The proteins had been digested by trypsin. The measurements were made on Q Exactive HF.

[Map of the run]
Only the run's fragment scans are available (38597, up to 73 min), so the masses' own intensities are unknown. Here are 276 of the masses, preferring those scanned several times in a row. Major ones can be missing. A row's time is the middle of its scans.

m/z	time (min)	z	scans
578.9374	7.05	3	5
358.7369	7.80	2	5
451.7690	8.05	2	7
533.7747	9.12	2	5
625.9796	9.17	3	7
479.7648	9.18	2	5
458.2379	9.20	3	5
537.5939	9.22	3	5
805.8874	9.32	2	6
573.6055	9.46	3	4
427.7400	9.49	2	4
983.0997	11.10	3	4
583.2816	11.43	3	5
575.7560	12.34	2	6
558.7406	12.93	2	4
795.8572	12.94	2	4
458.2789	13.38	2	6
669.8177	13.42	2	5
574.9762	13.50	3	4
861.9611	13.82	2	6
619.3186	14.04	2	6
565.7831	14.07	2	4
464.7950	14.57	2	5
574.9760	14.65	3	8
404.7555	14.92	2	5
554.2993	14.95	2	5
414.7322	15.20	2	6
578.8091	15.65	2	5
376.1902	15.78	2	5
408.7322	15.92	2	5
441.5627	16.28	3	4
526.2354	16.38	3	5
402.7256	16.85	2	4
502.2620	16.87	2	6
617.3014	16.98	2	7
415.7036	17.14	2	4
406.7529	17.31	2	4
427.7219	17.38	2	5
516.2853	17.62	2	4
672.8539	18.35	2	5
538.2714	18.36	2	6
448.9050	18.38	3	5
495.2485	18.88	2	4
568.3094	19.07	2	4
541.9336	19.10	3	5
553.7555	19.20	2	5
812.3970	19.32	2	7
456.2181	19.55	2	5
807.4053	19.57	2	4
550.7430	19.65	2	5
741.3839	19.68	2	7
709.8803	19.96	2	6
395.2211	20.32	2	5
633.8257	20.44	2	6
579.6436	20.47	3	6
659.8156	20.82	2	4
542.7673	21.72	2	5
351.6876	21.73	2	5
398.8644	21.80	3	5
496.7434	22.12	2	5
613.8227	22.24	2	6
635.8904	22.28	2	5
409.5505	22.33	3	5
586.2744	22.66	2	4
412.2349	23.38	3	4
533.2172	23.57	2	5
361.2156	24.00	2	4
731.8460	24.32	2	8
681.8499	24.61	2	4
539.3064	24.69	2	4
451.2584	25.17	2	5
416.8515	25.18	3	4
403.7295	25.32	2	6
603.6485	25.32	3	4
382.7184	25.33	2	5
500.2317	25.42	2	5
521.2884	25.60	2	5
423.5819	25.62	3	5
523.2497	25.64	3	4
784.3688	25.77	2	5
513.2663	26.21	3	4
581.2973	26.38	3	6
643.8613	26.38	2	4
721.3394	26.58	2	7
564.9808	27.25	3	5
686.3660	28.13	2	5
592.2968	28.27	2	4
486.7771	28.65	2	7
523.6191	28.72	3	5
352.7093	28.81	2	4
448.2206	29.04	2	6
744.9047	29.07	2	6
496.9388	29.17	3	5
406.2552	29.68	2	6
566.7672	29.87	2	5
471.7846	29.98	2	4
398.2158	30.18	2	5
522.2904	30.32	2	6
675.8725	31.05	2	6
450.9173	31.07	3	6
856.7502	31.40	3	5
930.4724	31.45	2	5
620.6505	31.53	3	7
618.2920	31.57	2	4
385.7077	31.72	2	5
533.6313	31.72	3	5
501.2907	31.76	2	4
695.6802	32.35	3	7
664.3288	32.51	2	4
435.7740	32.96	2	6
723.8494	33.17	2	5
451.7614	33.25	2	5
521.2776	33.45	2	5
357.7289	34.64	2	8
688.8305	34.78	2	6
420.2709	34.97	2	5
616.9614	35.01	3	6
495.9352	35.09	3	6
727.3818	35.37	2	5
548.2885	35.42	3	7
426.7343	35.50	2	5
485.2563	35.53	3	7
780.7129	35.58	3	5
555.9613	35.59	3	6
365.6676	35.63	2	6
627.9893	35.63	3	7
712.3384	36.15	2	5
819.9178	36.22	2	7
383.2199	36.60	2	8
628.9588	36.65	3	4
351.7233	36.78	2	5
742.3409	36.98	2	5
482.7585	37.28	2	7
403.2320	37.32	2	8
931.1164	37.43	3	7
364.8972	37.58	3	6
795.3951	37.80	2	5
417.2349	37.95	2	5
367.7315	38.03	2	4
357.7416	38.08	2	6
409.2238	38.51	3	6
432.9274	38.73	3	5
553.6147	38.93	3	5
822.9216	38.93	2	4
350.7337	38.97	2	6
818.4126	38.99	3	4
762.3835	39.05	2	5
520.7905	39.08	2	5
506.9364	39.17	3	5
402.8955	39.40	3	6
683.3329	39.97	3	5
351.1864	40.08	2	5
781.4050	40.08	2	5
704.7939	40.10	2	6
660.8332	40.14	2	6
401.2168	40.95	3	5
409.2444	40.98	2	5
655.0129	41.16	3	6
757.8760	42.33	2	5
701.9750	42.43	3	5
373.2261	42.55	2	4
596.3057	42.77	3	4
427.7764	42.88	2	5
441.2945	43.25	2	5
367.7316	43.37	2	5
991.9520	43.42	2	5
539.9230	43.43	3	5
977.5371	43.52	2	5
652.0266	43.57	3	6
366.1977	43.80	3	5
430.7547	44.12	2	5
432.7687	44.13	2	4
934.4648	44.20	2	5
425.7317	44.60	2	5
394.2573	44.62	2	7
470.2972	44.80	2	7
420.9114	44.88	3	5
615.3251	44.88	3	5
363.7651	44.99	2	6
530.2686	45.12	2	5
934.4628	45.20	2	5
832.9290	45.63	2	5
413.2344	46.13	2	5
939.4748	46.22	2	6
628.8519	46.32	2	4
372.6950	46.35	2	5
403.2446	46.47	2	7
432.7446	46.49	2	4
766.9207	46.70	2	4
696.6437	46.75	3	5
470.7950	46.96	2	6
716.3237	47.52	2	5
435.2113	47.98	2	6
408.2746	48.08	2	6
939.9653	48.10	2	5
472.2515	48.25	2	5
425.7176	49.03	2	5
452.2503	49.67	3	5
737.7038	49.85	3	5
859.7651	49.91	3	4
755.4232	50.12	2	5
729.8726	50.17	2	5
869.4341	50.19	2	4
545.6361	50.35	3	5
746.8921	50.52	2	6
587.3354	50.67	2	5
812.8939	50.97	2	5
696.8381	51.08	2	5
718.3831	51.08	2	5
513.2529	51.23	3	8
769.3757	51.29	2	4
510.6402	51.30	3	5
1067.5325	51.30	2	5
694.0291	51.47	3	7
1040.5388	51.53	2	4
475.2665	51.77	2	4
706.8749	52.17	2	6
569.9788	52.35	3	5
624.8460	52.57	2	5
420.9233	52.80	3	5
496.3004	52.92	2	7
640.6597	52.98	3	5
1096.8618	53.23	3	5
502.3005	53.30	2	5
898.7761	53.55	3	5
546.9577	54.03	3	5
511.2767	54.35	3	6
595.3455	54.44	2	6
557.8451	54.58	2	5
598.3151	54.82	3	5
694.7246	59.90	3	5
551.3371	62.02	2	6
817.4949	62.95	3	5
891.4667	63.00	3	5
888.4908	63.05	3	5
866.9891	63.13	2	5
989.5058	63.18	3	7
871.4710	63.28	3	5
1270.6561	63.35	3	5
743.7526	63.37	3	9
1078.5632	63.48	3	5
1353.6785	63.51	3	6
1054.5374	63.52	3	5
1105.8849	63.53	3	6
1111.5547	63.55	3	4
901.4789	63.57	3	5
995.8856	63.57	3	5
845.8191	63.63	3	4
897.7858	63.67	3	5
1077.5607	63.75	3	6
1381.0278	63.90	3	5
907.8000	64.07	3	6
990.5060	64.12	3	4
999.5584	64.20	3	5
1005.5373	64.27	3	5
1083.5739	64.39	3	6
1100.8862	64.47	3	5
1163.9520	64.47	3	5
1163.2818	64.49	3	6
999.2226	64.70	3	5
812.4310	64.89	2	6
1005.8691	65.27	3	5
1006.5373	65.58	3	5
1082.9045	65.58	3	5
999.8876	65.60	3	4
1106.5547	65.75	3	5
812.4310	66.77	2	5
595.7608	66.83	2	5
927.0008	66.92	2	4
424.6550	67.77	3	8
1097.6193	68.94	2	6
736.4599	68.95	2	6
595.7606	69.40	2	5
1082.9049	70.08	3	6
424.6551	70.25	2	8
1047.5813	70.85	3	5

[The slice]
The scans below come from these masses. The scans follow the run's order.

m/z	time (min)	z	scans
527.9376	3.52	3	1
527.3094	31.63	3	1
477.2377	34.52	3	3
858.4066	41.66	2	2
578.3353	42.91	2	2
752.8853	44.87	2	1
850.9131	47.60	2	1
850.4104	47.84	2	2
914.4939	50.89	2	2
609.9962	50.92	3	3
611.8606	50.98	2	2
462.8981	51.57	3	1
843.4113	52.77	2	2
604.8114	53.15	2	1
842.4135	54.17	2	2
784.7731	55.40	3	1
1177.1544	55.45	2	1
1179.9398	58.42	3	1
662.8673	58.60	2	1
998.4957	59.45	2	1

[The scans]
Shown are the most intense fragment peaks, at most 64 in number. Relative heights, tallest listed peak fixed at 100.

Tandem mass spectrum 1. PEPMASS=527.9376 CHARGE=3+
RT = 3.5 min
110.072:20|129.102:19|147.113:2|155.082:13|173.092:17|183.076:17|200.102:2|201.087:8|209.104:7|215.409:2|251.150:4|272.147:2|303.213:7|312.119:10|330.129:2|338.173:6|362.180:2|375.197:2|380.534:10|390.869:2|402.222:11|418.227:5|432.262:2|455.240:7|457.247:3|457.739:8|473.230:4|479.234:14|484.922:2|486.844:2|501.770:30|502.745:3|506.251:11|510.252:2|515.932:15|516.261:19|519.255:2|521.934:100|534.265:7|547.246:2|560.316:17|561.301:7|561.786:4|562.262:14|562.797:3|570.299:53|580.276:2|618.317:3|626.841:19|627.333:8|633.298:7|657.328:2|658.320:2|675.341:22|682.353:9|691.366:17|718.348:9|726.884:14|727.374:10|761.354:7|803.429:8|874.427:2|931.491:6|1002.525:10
Best hit: EAELHAQKDQERK
Probability correct: 99%
Other candidates: none
Interpreted peaks: 521.934 is parent-H2O+++, 570.299 is y9++, 501.770 is y8++, 675.341 is y5, 110.072 is imm H, 129.102 is y1-H2O, 626.841 is y10++, 183.076 is b2-H2O, 691.366 is y11++, 560.316 is y4, 173.092 is a2, 726.884 is y12++, 562.262 is b5-H2O, 402.222 is y6++, 1002.525 is y8, 312.119 is b3-H2O, 682.353 is y11-H2O++, 718.348 is b12++, 457.739 is y7-NH3++, 803.429 is y6, 201.087 is b2, 303.213 is y2, 561.301 is y9-H2O++, 209.104 is internal-HA, 761.354 is b7-H2O, 633.298 is b6-H2O, 931.491 is y7, 338.173 is y5++, 418.227 is y10+++, 561.786 is y9-NH3++, 251.150 is internal-LH, 502.745 is b9-H2O++, 457.247 is y7-H2O++, 484.922 is y12+++, 658.320 is y5-NH3, 432.262 is y3, 272.147 is y4-NH3++, 580.276 is b5, 330.129 is b3, 147.113 is y1, 657.328 is y5-H2O, 200.102 is internal-AQ

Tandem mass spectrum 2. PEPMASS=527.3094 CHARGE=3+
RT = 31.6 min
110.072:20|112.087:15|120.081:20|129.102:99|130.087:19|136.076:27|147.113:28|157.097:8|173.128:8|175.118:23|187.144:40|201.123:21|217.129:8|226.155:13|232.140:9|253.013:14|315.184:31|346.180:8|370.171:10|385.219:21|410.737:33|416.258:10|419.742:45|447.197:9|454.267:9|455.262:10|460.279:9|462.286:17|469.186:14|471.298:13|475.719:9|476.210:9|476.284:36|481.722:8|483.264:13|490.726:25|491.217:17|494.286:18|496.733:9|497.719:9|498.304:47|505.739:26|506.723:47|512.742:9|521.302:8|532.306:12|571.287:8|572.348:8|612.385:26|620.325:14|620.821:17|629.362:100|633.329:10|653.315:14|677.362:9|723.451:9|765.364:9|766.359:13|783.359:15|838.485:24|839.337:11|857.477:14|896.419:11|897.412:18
Best hit: IRDLPKDLPGTNIK
Probability correct: 99%
Other candidates: none
Interpreted peaks: 629.362 is y6, 129.102 is y1-H2O, 498.304 is b4, 419.742 is b7++, 476.284 is b8++, 410.737 is b7-H2O++, 315.184 is y6++, 147.113 is y1, 838.485 is b7, 385.219 is b3, 130.087 is y1-NH3, 112.087 is imm R-NH3, 857.477 is y8, 532.306 is y5, 370.171 is internal-PGTN, 454.267 is internal-DLPK, 723.451 is b6, 521.302 is parent-H2O+++

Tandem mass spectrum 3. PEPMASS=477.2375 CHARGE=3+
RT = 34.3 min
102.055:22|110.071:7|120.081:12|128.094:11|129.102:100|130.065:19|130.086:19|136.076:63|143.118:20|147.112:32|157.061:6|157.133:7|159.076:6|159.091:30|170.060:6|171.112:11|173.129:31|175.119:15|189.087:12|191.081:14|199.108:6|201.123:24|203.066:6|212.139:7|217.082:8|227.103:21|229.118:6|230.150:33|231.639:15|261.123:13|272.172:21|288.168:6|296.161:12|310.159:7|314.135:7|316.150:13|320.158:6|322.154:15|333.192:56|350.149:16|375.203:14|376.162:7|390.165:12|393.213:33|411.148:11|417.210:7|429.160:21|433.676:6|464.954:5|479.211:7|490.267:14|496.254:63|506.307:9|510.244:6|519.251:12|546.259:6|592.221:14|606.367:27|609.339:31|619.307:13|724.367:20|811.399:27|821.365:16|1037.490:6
Best hit: TKYPESDIYWK
Probability correct: 99%
Other candidates: none
Interpreted peaks: 129.102 is y1-H2O, 496.254 is y3, 136.076 is imm Y, 333.192 is y2, 393.213 is b3, 230.150 is b2, 147.112 is y1, 609.339 is y4, 159.091 is imm W, 811.399 is y6, 201.123 is internal-DI-CO, 102.055 is imm E, 227.103 is internal-PE, 429.160 is internal-PESD, 724.367 is y5, 130.086 is y1-NH3, 350.149 is internal-YW, 821.365 is b7, 322.154 is internal-YW-CO, 375.203 is b3-H2O, 490.267 is b4, 316.150 is internal-SDI, 261.123 is internal-YP, 619.307 is b5, 519.251 is y8++, 189.087 is internal-ES-CO, 390.165 is internal-YPE, 217.082 is internal-ES, 310.159 is b5++, 212.139 is b2-H2O, 479.211 is internal-SDIY, 314.135 is internal-PES, 199.108 is internal-PE-CO, 203.066 is internal-SD, 510.244 is y8-H2O++, 229.118 is internal-DI, 1037.490 is y8

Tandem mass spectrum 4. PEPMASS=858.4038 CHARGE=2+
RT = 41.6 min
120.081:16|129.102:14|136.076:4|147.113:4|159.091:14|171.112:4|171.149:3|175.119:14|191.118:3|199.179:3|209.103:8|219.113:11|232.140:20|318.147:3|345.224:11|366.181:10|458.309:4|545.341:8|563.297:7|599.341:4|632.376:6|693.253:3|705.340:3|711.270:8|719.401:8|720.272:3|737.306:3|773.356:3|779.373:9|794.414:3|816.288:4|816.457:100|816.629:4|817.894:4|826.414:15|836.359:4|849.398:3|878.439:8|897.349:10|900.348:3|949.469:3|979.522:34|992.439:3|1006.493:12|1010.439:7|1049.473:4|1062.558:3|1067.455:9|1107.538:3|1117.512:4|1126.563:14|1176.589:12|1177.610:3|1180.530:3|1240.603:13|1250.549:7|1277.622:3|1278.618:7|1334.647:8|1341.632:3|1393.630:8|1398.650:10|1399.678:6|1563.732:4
Best hit: LGM(ox)GTNM(ox)YPSSSLLGR
Probability correct: 90%
Other candidates: none
Interpreted peaks: 816.457 is y8, 979.522 is y9, 232.140 is y2, 826.414 is parent-CH4SO++, 1126.563 is y10, 175.119 is y1, 1240.603 is y11, 345.224 is y3, 1398.650 is y13, 719.401 is y7, 545.341 is y5, 632.376 is y6, 136.076 is imm Y, 171.112 is b2, 836.359 is b8-CH4SO, 458.309 is y4, 318.147 is b3, 849.398 is parent-H2O++, 1341.632 is y12, 720.272 is b7-NH3, 1062.558 is y10-CH4SO, 737.306 is b7, 900.348 is b8, 773.356 is y14++

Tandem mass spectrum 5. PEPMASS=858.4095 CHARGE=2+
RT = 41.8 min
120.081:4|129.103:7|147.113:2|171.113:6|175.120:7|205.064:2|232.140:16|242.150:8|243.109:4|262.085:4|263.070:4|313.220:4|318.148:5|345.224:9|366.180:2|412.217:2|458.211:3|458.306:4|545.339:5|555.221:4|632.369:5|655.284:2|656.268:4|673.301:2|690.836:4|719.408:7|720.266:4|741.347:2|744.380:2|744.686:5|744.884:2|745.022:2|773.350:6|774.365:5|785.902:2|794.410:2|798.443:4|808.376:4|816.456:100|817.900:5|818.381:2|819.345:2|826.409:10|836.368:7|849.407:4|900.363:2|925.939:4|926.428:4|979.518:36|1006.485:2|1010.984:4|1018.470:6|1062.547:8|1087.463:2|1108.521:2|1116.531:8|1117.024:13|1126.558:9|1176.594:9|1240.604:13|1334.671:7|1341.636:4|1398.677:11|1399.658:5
Same precursor as scan 4 and at about the same time. Shared peaks include scan 4's y7, y8, y9, y10, y11, y12, y13 and y14++.
Best hit: LGM(ox)GTNM(ox)YPSSSLLGR
Probability correct: 99%
Other candidates: none
Interpreted peaks: 816.456 is y8, 979.518 is y9, 232.140 is y2, 1240.604 is y11, 1398.677 is y13, 826.409 is parent-CH4SO++, 345.224 is y3, 1126.558 is y10, 1176.594 is y11-CH4SO, 175.120 is y1, 1334.671 is y13-CH4SO, 719.408 is y7, 171.113 is b2, 773.350 is y14++, 545.339 is y5, 632.369 is y6, 318.148 is b3, 1341.636 is y12, 798.443 is y8-H2O, 849.407 is parent-H2O++, 690.836 is y13-H2O++, 458.306 is y4, 262.085 is internal-NM(ox), 720.266 is b7-NH3, 458.211 is b5-H2O, 673.301 is b7-CH4SO, 205.064 is internal-GM(ox), 412.217 is b5-CH4SO, 900.363 is b8

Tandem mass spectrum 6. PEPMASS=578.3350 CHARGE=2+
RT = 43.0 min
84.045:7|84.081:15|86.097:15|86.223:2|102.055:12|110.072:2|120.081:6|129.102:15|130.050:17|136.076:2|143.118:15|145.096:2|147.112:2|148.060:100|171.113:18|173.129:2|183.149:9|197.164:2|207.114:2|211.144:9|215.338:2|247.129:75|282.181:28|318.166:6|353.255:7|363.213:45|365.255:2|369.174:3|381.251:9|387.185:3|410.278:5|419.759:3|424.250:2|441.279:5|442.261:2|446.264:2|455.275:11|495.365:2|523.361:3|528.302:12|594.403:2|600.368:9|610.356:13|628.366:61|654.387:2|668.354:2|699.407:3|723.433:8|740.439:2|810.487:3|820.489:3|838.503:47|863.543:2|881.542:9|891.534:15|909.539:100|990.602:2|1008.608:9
Best hit: KLAESVPLAVE
Probability correct: 99%
Other candidates: none
Interpreted peaks: 909.539 is b9, 148.060 is y1, 247.129 is y2, 628.366 is b6, 838.503 is b8, 363.213 is b7++, 282.181 is internal-PLA, 171.113 is internal-AV, 130.050 is y1-H2O, 143.118 is internal-AV-CO, 86.097 is imm L/I, 84.081 is imm K-NH3, 891.534 is b9-H2O, 610.356 is b6-H2O, 102.055 is imm E, 528.302 is y5, 455.275 is b9++, 1008.608 is b10, 183.149 is internal-PL-CO, 881.542 is a9, 600.368 is a6, 211.144 is internal-PL, 381.251 is internal-VPLA, 84.045 is imm E-H2O, 318.166 is y3, 820.489 is b8-H2O, 387.185 is internal-AESV, 419.759 is b8++, 442.261 is b4, 990.602 is b10-H2O, 446.264 is b9-H2O++

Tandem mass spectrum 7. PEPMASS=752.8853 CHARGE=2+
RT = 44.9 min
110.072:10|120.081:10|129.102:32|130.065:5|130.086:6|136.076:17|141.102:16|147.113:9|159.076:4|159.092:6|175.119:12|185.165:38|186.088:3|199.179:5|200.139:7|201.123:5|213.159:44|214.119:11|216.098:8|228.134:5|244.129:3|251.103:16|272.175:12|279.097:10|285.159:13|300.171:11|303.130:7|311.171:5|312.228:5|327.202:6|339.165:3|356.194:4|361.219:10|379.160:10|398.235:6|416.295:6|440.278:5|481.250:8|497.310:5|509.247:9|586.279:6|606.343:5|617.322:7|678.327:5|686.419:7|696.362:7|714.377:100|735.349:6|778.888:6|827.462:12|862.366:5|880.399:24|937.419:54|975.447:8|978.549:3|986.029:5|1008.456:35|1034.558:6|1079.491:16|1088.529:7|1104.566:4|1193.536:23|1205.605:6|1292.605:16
Best hit: VIVNAAGPFC(cam)DSVR
Probability correct: 99%
Other candidates: none
Interpreted peaks: 937.419 is y8, 213.159 is b2, 185.165 is a2, 1008.456 is y9, 880.399 is y7, 1193.536 is y11, 1292.605 is y12, 1079.491 is y10, 175.119 is y1, 120.081 is imm F, 361.219 is y3, 327.202 is internal-IVN, 497.310 is b5, 312.228 is b3, 356.194 is internal-VNAA

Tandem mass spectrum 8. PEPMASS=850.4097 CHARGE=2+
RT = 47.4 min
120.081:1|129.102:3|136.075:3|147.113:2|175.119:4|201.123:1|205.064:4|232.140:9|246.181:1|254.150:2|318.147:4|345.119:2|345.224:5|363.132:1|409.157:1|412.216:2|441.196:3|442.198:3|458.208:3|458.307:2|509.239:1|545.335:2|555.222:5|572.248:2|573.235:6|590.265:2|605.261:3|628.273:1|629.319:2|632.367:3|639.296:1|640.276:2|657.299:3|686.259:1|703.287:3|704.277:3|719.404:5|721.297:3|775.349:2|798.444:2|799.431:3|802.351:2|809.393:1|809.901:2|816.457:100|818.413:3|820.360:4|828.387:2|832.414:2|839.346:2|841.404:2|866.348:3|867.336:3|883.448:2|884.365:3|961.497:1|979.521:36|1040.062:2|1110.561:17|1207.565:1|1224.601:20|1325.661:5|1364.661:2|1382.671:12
Against scan 4, this peptide measures about 15.99 Da lighter. Recurring here: that scan's y2, y3, y4, y5, y6, y7, y8 and y9. Shifted by that mass: that scan's b8 to 884.365, y10 to 1110.561, y11 to 1224.601, y12 to 1325.661, y13 to 1382.671.
Best hit: LGM(ox)GTNMYPSSSLLGR
Probability correct: 99%
Other candidates: none
Interpreted peaks: 816.457 is y8, 979.521 is y9, 1224.601 is y11, 1110.561 is y10, 1382.671 is y13, 232.140 is y2, 573.235 is b6-NH3, 345.224 is y3, 719.404 is y7, 1325.661 is y12, 820.360 is b8-CH4SO, 175.119 is y1, 318.147 is b3, 205.064 is internal-GM(ox), 721.297 is b7, 458.208 is b5-H2O, 632.367 is y6, 657.299 is b7-CH4SO, 867.336 is b8-NH3, 818.413 is parent-CH4SO++, 704.277 is b7-NH3, 136.075 is imm Y, 866.348 is b8-H2O, 703.287 is b7-H2O, 799.431 is y8-NH3, 884.365 is b8, 798.444 is y8-H2O, 545.335 is y5, 254.150 is b3-CH4SO, 590.265 is b6, 841.404 is parent-H2O++, 412.216 is b5-CH4SO, 572.248 is b6-H2O, 1364.661 is y13-H2O, 458.307 is y4, 1207.565 is y11-NH3, 201.123 is internal-SL, 363.132 is internal-GM(ox)GT, 409.157 is internal-NMY

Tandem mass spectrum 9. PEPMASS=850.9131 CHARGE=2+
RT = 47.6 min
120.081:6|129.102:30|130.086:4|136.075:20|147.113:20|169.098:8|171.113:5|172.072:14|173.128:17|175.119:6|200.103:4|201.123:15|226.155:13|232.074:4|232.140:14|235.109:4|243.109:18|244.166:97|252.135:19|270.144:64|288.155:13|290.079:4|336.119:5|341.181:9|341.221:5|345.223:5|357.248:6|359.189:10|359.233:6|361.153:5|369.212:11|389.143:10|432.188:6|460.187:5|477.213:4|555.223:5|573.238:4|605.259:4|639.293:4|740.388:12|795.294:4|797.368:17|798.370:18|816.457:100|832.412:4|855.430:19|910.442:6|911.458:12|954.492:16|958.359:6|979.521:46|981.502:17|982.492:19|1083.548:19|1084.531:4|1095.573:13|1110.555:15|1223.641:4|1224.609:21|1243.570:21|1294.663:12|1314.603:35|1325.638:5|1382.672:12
Best hit: LGM(ox)GTNMYPSSSLLGR selected as M+1
Probability correct: 99%
Other candidates: none
Interpreted peaks: 816.457 is y8, 270.144 is internal-SSL-H2O, 979.521 is y9, 1224.609 is y11, 136.075 is imm Y, 1110.555 is y10, 232.140 is y2, 288.155 is internal-SSL, 1382.672 is y13, 175.119 is y1, 171.113 is b2, 1325.638 is y12, 345.223 is y3, 573.238 is b6-NH3

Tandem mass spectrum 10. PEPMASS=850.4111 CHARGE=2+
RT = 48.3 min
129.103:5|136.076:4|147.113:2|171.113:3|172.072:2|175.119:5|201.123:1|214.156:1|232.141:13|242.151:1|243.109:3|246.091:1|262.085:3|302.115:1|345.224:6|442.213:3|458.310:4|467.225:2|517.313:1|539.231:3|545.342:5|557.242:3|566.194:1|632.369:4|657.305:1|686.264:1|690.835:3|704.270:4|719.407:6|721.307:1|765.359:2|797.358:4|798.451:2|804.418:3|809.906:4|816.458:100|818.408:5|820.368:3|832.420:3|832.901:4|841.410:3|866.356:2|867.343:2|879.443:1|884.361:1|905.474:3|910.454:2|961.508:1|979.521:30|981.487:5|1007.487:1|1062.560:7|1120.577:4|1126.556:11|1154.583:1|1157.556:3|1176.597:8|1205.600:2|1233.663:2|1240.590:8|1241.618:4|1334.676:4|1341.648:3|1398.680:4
Same precursor as scan 8. A modification may sit on another residue here, which would move the fragments between the two sites. Shared peaks include scan 8's y2, y3, y4, y5, y6, y7, y8 and y9.
Best hit: LGMGTNM(ox)YPSSSLLGR
Probability correct: 99%
Other candidates: none
Interpreted peaks: 816.458 is y8, 979.521 is y9, 232.141 is y2, 1126.556 is y10, 1240.590 is y11, 1176.597 is y11-CH4SO, 1062.560 is y10-CH4SO, 345.224 is y3, 719.407 is y7, 818.408 is parent-CH4SO++, 175.119 is y1, 545.342 is y5, 1398.680 is y13, 704.270 is b7-NH3, 136.076 is imm Y, 632.369 is y6, 458.310 is y4, 1334.676 is y13-CH4SO, 442.213 is b5-H2O, 841.410 is parent-H2O++, 1341.648 is y12, 690.835 is y13-H2O++, 557.242 is b6-NH3, 262.085 is internal-NM(ox), 820.368 is b8-CH4SO, 171.113 is b2, 798.451 is y8-H2O, 765.359 is y14++, 866.356 is b8-H2O, 867.343 is b8-NH3, 884.361 is b8, 657.305 is b7-CH4SO, 961.508 is y9-H2O, 201.123 is internal-SL, 721.307 is b7, 246.091 is internal-GMG

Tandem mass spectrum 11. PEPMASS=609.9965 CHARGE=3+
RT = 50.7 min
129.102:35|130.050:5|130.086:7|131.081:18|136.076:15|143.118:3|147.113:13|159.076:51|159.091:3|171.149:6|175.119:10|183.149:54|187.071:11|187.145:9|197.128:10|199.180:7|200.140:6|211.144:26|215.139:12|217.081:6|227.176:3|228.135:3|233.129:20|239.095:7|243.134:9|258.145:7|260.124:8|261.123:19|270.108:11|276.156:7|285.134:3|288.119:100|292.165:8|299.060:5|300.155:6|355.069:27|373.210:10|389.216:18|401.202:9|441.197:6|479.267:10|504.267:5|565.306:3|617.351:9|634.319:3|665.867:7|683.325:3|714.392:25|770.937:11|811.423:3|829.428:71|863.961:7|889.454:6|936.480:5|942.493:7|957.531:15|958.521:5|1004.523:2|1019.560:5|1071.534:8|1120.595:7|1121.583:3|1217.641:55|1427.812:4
Best hit: TGEIPIPYKPDIDLEK
Probability correct: 99%
Other candidates: none
Interpreted peaks: 288.119 is b3, 829.428 is y7, 1217.641 is y10, 183.149 is internal-IP-CO, 159.076 is b2, 129.102 is y1-H2O, 211.144 is internal-IP, 714.392 is y12++, 233.129 is internal-PY-CO, 261.123 is internal-PY, 389.216 is internal-PYK, 131.081 is a2, 957.531 is y8, 136.076 is imm Y, 147.113 is y1, 215.139 is internal-EI-CO, 187.071 is internal-GE, 270.108 is b3-H2O, 770.937 is y13++, 479.267 is y8++, 373.210 is a4, 243.134 is internal-EI, 401.202 is b4, 617.351 is y5, 260.124 is a3, 292.165 is internal-YK, 665.867 is y11++, 258.145 is y2-H2O, 276.156 is y2, 1120.595 is y9, 130.086 is y1-NH3, 863.961 is y15++, 300.155 is internal-GEI, 441.197 is internal-PDID, 504.267 is y4, 811.423 is y7-H2O, 683.325 is internal-PDIDLE

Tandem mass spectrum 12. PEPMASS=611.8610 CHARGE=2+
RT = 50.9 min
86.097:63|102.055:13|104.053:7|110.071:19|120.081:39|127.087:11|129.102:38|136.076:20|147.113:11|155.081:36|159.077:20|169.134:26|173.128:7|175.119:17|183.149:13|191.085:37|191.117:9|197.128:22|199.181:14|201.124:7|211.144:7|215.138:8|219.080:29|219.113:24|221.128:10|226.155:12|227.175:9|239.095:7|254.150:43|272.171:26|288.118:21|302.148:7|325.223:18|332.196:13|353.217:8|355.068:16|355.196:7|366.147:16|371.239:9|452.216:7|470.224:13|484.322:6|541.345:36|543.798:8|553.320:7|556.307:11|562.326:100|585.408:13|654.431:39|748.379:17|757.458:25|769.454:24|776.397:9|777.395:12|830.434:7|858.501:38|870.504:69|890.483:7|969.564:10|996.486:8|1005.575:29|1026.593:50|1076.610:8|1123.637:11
Best hit: VPGVTDLGLVPR
Probability correct: 99%
Other candidates: none
Interpreted peaks: 562.326 is y11++, 870.504 is y8, 86.097 is imm L/I, 1026.593 is y10, 254.150 is b3, 654.431 is y6, 155.081 is internal-PG, 541.345 is y5, 272.171 is y2, 169.134 is a2, 769.454 is y7, 197.128 is b2, 325.223 is a4, 175.119 is y1, 470.224 is internal-PGVTD, 226.155 is a3, 127.087 is internal-PG-CO, 1123.637 is y11, 969.564 is y9, 371.239 is y3, 353.217 is b4, 201.124 is internal-VT, 355.196 is internal-PGVT, 553.320 is y11-H2O++, 173.128 is internal-VT-CO, 484.322 is y4
Looks chimeric with: M(ox)AFTGDALLIR, 2+, precursor 612.33. Ions: 219.080 is b2, 366.147 is b3, 585.408 is y5, 757.458 is y7, 858.501 is y8, 1005.575 is y9, 1076.610 is y10

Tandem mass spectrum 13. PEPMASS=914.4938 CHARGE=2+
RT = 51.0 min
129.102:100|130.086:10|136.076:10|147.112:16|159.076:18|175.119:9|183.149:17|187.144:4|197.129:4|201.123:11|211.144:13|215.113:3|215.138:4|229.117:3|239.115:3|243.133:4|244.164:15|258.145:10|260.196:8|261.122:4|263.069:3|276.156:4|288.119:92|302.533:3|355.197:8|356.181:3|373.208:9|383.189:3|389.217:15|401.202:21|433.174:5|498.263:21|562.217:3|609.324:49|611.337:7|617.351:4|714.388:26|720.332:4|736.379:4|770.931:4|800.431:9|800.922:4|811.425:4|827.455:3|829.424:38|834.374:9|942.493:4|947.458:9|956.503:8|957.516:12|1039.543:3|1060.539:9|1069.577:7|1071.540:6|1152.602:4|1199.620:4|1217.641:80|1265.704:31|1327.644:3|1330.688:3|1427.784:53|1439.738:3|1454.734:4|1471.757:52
The same neutral mass as scan 11, at another charge and at about the same time. The peaks in common include scan 11's y1, y2, y5, y7, y8, y10, y12++ and y13++.
Best hit: TGEIPIPYKPDIDLEK
Probability correct: 99%
Other candidates: none
Interpreted peaks: 129.102 is y1-H2O, 288.119 is b3, 1217.641 is y10, 1427.784 is y12, 609.324 is y10++, 829.424 is y7, 714.388 is y12++, 401.202 is b4, 498.263 is b5, 159.076 is b2, 183.149 is internal-IP-CO, 147.112 is y1, 389.217 is internal-PYK, 211.144 is internal-IP, 957.516 is y8, 201.123 is internal-DI-CO, 136.076 is imm Y, 130.086 is y1-NH3, 258.145 is y2-H2O, 373.208 is a4, 611.337 is b6, 261.122 is internal-PY, 770.931 is y13++, 276.156 is y2, 1199.620 is y10-H2O, 215.138 is internal-EI-CO, 811.425 is y7-H2O, 243.133 is internal-EI, 617.351 is y5, 229.117 is internal-DI, 383.189 is b4-H2O, 1439.738 is b13

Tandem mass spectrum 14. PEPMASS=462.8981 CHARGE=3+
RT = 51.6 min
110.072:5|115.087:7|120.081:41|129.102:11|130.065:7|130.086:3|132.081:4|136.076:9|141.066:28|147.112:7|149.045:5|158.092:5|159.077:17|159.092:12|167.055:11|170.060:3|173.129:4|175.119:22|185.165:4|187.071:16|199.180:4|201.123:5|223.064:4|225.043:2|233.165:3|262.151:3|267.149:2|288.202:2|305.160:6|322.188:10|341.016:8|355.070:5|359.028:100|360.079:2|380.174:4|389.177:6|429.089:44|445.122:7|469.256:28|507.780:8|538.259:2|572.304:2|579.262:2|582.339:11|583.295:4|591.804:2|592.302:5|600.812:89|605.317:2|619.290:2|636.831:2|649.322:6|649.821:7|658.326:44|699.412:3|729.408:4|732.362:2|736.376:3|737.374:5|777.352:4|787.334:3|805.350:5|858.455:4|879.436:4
Best hit: ADGEREFLFFR
Probability correct: 99%
Other candidates: none
Interpreted peaks: 600.812 is y9++, 658.326 is y10++, 120.081 is imm F, 469.256 is y3, 175.119 is y1, 159.077 is a2, 187.071 is b2, 582.339 is y4, 322.188 is y2, 507.780 is y7++, 649.821 is y10-H2O++ M+1, 649.322 is y10-H2O++, 305.160 is y2-NH3, 158.092 is y1-NH3, 805.350 is b7, 592.302 is y9-NH3++, 777.352 is a7, 729.408 is y5, 858.455 is y6, 787.334 is b7-H2O, 591.804 is y9-H2O++, 572.304 is y8++

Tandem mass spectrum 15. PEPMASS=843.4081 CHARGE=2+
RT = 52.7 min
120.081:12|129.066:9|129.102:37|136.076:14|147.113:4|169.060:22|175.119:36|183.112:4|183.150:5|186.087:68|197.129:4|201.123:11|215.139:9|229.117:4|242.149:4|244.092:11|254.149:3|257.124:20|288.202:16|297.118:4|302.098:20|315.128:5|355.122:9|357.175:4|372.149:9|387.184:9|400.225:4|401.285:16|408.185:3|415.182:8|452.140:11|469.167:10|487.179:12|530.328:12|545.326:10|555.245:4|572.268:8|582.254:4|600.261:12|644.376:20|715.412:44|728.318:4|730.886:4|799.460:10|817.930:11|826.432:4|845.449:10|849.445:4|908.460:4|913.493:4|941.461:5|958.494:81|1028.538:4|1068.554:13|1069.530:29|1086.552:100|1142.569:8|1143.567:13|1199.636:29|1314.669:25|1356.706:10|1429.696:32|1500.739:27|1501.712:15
Best hit: GQADDIQNEANELLR
Probability correct: 99%
Other candidates: none
Interpreted peaks: 1086.552 is y9, 958.494 is y8, 186.087 is b2, 715.412 is y6, 175.119 is y1, 1429.696 is y12, 1069.530 is y9-NH3, 1199.636 is y10, 1500.739 is y13, 1314.669 is y11, 169.060 is b2-NH3, 257.124 is b3, 302.098 is internal-ADD, 644.376 is y5, 288.202 is y2, 401.285 is y3, 1068.554 is y9-H2O, 600.261 is b6, 530.328 is y4, 487.179 is b5, 201.123 is internal-DI-CO, 244.092 is internal-NE, 469.167 is b5-H2O, 372.149 is b4, 355.122 is b4-NH3, 415.182 is internal-ADDI, 572.268 is a6, 315.128 is internal-QAD, 941.461 is y8-NH3, 229.117 is internal-DI, 242.149 is internal-IQ, 826.432 is y7-H2O, 357.175 is internal-DIQ, 728.318 is b7, 582.254 is b6-H2O

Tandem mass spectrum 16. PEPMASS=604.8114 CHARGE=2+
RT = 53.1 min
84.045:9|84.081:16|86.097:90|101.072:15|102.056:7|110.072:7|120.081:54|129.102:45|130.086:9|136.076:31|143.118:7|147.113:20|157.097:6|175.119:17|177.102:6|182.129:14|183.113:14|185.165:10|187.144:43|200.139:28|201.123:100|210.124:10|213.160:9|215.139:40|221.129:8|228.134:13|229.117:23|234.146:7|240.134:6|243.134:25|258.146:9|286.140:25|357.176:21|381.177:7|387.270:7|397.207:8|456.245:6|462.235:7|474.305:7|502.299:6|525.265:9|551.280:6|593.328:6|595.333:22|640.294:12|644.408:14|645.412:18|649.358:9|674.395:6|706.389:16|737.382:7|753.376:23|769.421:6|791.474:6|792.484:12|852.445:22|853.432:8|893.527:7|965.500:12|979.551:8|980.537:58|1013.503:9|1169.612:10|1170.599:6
Best hit: DIGAVLDQYSK
Probability correct: 99%
Other candidates: none
Interpreted peaks: 201.123 is a2, 86.097 is imm L/I, 129.102 is y1-H2O, 136.076 is imm Y, 286.140 is b3, 753.376 is y6, 229.117 is b2, 852.445 is y7, 357.176 is b4, 147.113 is y1, 84.081 is imm K-NH3, 101.072 is imm Q, 640.294 is y5, 525.265 is y4, 258.146 is a3, 130.086 is y1-NH3, 84.045 is imm Q-NH3, 397.207 is y3, 234.146 is y2, 456.245 is b5
Looks chimeric with: QVSTFGLSLVR, 2+, precursor 603.85. Ions: 175.119 is y1, 228.134 is b2, 387.270 is y3, 474.305 is y4, 644.408 is y6, 791.474 is y7, 979.551 is y9

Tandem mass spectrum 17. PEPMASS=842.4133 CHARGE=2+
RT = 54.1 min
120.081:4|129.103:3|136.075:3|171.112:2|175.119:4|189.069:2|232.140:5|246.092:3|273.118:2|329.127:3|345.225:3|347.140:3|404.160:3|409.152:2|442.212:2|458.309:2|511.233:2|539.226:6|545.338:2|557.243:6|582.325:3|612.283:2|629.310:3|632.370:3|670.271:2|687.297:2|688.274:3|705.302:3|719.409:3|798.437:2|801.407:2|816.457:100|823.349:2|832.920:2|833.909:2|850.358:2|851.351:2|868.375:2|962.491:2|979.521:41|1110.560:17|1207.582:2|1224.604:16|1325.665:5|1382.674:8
Relative to scan 8, this peptide measures about 15.99 Da lighter. Recurring here: that scan's y5, y6, y7, y8, y9, y10, y11 and y13. Shifted by that mass: scan 8's b7 to 705.302, b8 to 868.375.
Best hit: LGMGTNMYPSSSLLGR
Probability correct: 99%
Other candidates: none
Interpreted peaks: 816.457 is y8, 979.521 is y9, 1110.560 is y10, 1224.604 is y11, 1382.674 is y13, 557.243 is b6-NH3, 232.140 is y2, 175.119 is y1, 719.409 is y7, 688.274 is b7-NH3, 345.225 is y3, 136.075 is imm Y, 404.160 is internal-MGTN, 329.127 is internal-TNM-H2O, 347.140 is internal-TNM, 705.302 is b7, 246.092 is internal-NM, 632.370 is y6, 850.358 is b8-H2O, 687.297 is b7-H2O, 545.338 is y5, 171.112 is b2, 442.212 is b5-H2O, 851.351 is b8-NH3, 868.375 is b8, 962.491 is y9-NH3, 1207.582 is y11-NH3, 189.069 is internal-GM, 409.152 is internal-NMY, 273.118 is internal-GTN, 458.309 is y4

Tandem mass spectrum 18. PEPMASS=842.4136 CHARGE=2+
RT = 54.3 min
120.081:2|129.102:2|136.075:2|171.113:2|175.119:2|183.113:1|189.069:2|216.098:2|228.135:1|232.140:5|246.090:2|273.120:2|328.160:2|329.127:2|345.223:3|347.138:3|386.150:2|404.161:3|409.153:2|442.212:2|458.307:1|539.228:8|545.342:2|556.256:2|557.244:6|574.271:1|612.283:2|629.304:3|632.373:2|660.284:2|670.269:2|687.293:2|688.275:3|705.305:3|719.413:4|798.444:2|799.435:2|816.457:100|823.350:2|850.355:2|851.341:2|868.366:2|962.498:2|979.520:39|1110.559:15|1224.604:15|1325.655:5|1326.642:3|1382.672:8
The same precursor as scan 17 and at about the same time. The peaks in common include that scan's y4, y5, y6, y8, y9, y10, y11 and y13.
Best hit: LGMGTNMYPSSSLLGR
Probability correct: 99%
Other candidates: none
Interpreted peaks: 816.457 is y8, 979.520 is y9, 1110.559 is y10, 1224.604 is y11, 1382.672 is y13, 1325.655 is y12, 232.140 is y2, 705.305 is b7, 688.275 is b7-NH3, 345.223 is y3, 404.161 is internal-MGTN, 347.138 is internal-TNM, 687.293 is b7-H2O, 798.444 is y8-H2O, 850.355 is b8-H2O, 246.090 is internal-NM, 175.119 is y1, 545.342 is y5, 632.373 is y6, 799.435 is y8-NH3, 868.366 is b8, 442.212 is b5-H2O, 273.120 is internal-GTN, 216.098 is internal-TN, 851.341 is b8-NH3, 189.069 is internal-GM, 329.127 is internal-TNM-H2O, 962.498 is y9-NH3, 556.256 is b6-H2O, 136.075 is imm Y, 171.113 is b2, 409.153 is internal-NMY, 458.307 is y4

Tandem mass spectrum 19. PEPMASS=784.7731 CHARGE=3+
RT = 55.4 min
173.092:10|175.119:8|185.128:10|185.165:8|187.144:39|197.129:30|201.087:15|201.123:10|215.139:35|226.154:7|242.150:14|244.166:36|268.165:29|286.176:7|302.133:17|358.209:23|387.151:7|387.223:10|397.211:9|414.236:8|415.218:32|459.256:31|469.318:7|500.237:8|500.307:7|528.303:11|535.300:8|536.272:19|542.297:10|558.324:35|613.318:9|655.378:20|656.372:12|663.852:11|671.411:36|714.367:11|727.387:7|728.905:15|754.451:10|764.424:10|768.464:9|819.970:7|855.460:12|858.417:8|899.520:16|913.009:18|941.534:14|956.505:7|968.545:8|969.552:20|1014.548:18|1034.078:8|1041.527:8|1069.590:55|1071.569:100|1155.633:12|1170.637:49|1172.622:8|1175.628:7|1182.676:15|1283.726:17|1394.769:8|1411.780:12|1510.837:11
Best hit: LTAEIGEKVQIVGDDLLVTNPK
Probability correct: 99%
Other candidates: none
Interpreted peaks: 1071.569 is y10, 1069.590 is b10, 1170.637 is y11, 187.144 is a2, 244.166 is y2, 671.411 is y6, 558.324 is y5, 215.139 is b2, 415.218 is b4, 459.256 is y4, 197.129 is b2-H2O, 268.165 is b3-H2O, 358.209 is y3, 969.552 is y18++, 913.009 is y17++, 1014.548 is y9, 302.133 is internal-TAE, 1283.726 is y12, 899.520 is y8, 1182.676 is b11, 201.087 is internal-AE, 242.150 is internal-QI, 941.534 is b9, 1411.780 is y13, 528.303 is b5, 714.367 is b7, 1510.837 is y14, 173.092 is internal-TA, 201.123 is internal-VT, 387.223 is a4, 397.211 is b4-H2O, 1034.078 is y19++, 414.236 is internal-GEKV, 535.300 is b10++, 226.154 is y2-H2O, 286.176 is b3, 500.307 is a5, 387.151 is internal-VGDD, 819.970 is y15++

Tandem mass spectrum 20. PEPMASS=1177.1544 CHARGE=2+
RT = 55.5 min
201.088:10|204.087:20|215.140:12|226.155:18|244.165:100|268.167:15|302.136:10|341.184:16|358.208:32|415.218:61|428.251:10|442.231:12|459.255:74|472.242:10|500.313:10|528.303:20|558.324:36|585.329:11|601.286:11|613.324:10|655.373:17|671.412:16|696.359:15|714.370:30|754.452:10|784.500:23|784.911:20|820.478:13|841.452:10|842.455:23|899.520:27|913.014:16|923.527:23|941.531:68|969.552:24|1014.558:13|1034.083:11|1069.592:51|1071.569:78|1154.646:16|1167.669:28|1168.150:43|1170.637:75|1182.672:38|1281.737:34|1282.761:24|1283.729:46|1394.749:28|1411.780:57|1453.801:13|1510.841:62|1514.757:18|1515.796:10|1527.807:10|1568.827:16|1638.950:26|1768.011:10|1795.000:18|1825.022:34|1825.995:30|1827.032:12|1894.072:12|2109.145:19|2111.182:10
Best hit: LTAEIGEKVQIVGDDLLVTNPK selected as M+1
Probability correct: 99%
Other candidates: none
Interpreted peaks: 244.165 is y2, 1071.569 is y10, 1170.637 is y11, 459.255 is y4, 941.531 is b9, 1510.841 is y14, 415.218 is b4, 1411.780 is y13, 1069.592 is b10, 1283.729 is y12, 1168.150 is parent-NH3++, 1182.672 is b11, 558.324 is y5, 1281.737 is b12, 1825.022 is y17, 358.208 is y3, 714.370 is b7, 1394.749 is y13-NH3, 1167.669 is parent-H2O++, 899.520 is y8, 1638.950 is y15, 969.552 is y18++, 784.500 is y7, 923.527 is b9-H2O, 842.455 is b8, 528.303 is b5, 784.911 is b15++, 2109.145 is b20, 1795.000 is b17, 226.155 is y2-H2O, 913.014 is y17++, 341.184 is y3-NH3, 671.412 is y6, 1568.827 is b15, 268.167 is b3-H2O, 696.359 is b7-H2O, 1014.558 is y9, 1453.801 is b14, 215.140 is b2, 1894.072 is b18, 442.231 is y4-NH3, 585.329 is b6, 1034.083 is y19++, 1768.011 is y16, 841.452 is b16++, 428.251 is internal-IGEK, 302.136 is internal-TAE, 201.088 is internal-AE

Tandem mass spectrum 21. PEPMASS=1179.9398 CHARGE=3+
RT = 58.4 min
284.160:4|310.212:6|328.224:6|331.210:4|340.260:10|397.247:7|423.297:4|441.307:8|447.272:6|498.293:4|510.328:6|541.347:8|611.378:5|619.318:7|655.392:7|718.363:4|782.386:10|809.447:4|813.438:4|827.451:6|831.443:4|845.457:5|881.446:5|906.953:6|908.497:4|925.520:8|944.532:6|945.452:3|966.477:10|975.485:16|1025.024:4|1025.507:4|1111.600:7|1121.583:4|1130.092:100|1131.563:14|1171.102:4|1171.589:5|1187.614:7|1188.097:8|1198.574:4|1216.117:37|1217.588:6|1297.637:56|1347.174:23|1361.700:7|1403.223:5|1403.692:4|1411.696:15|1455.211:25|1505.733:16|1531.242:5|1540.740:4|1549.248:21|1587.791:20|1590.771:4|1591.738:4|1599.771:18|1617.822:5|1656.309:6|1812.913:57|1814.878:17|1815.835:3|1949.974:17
Best hit: ILLTSTSEVYGDPLVHPQPESYWGNVNPIGVR
Probability correct: 99%
Other candidates: none
Interpreted peaks: 1130.092 is y20++, 1812.913 is y16, 1297.637 is y23++, 1216.117 is y22++, 1455.211 is y26++, 1347.174 is y24++, 1549.248 is y28++, 1587.791 is y14, 1599.771 is y29++, 1949.974 is y17, 975.485 is y17++, 1505.733 is y27++, 1411.696 is y25++, 340.260 is b3, 966.477 is y17-H2O++, 441.307 is b4, 541.347 is y5, 925.520 is y9, 655.392 is y6, 1111.600 is y10, 1187.614 is y21++, 1361.700 is y12, 447.272 is internal-PLVH, 1656.309 is y30++, 827.451 is b8-H2O, 906.953 is y16++, 510.328 is b5-H2O, 944.532 is b9, 328.224 is internal-LLT, 310.212 is internal-PLV, 845.457 is b8, 611.378 is b6-H2O, 331.210 is y3, 1121.583 is y20-NH3++, 423.297 is b4-H2O, 1025.024 is y18++, 1540.740 is y28-NH3++, 908.497 is y9-NH3, 1590.771 is y29-H2O++

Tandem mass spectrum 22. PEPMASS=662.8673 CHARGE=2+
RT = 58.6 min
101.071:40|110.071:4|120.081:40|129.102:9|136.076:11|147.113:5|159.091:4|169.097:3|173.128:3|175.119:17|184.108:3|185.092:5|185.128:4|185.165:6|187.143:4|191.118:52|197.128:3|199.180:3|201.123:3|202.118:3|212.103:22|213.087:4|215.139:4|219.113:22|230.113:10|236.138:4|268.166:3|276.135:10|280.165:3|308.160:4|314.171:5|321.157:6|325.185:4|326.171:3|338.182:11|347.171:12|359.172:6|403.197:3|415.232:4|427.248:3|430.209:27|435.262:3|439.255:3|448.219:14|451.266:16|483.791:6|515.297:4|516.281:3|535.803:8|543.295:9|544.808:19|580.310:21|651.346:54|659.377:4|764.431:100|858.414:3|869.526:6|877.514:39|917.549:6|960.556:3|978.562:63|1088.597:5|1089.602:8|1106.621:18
Best hit: AFQTILAEIYR
Probability correct: 99%
Other candidates: none
Interpreted peaks: 764.431 is y6, 978.562 is y8, 651.346 is y5, 191.118 is a2, 120.081 is imm F, 101.071 is imm Q, 877.514 is y7, 430.209 is b4-H2O, 219.113 is b2, 212.103 is internal-QT-H2O, 580.310 is y4, 544.808 is y9-H2O++, 1106.621 is y9, 175.119 is y1, 451.266 is y3, 448.219 is b4, 347.171 is b3, 338.182 is y2, 136.076 is imm Y, 276.135 is internal-FQ, 230.113 is internal-QT, 543.295 is b5-H2O, 1089.602 is y9-NH3, 321.157 is y2-NH3, 314.171 is internal-LAE, 185.128 is internal-LA, 215.139 is internal-TI, 187.143 is internal-TI-CO, 202.118 is internal-QT-CO, 197.128 is internal-TI-H2O, 960.556 is y8-H2O

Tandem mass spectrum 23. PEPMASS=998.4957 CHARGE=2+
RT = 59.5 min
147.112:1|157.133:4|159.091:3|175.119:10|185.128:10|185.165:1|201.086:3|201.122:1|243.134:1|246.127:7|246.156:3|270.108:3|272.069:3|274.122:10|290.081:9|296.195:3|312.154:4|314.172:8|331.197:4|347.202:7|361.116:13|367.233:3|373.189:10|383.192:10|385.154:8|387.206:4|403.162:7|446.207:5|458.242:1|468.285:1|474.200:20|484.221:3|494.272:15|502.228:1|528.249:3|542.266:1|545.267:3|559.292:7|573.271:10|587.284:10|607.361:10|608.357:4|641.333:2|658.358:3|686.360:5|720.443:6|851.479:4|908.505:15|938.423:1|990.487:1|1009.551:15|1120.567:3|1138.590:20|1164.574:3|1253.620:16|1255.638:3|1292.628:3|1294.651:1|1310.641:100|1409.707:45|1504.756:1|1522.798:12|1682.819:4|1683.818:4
Best hit: IAEC(cam)LVGDETGMIIFTAR
Probability correct: 95%
Other candidates: none
Interpreted peaks: 1310.641 is y12, 1409.707 is y13, 1138.590 is y10, 474.200 is b4, 1253.620 is y11, 494.272 is y4, 1009.551 is y9, 908.505 is y8, 361.116 is internal-AEC(cam), 1522.798 is y14, 607.361 is y5, 185.128 is b2, 175.119 is y1, 587.284 is b5, 373.189 is internal-C(cam)LV, 274.122 is internal-C(cam)L, 290.081 is internal-EC(cam), 314.172 is b3, 385.154 is internal-EC(cam)L-H2O, 559.292 is a5, 347.202 is y3, 403.162 is internal-EC(cam)L, 246.127 is internal-C(cam)L-CO, 720.443 is y6, 686.360 is b6, 446.207 is a4, 1683.818 is y15 M+1, 851.479 is y7, 157.133 is a2, 1682.819 is y15, 246.156 is y2, 1292.628 is y12-H2O, 201.086 is internal-AE, 272.069 is internal-EC(cam)-H2O, 1120.567 is y10-H2O, 658.358 is a6

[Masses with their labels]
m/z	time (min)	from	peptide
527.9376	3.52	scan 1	EAELHAQKDQERK
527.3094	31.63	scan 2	IRDLPKDLPGTNIK
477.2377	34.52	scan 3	TKYPESDIYWK
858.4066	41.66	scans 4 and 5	LGM(ox)GTNM(ox)YPSSSLLGR
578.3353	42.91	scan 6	KLAESVPLAVE
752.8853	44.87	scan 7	VIVNAAGPFC(cam)DSVR
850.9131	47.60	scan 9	LGM(ox)GTNMYPSSSLLGR selected as M+1
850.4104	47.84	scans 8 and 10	LGM(ox)GTNMYPSSSLLGR
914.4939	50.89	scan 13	TGEIPIPYKPDIDLEK
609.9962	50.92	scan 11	TGEIPIPYKPDIDLEK
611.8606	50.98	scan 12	VPGVTDLGLVPR
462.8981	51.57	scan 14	ADGEREFLFFR
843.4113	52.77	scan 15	GQADDIQNEANELLR
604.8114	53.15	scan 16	DIGAVLDQYSK
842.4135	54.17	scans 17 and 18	LGMGTNMYPSSSLLGR
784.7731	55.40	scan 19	LTAEIGEKVQIVGDDLLVTNPK
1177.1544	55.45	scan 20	LTAEIGEKVQIVGDDLLVTNPK selected as M+1
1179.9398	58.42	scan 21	ILLTSTSEVYGDPLVHPQPESYWGNVNPIGVR
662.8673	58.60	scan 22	AFQTILAEIYR
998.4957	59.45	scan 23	IAEC(cam)LVGDETGMIIFTAR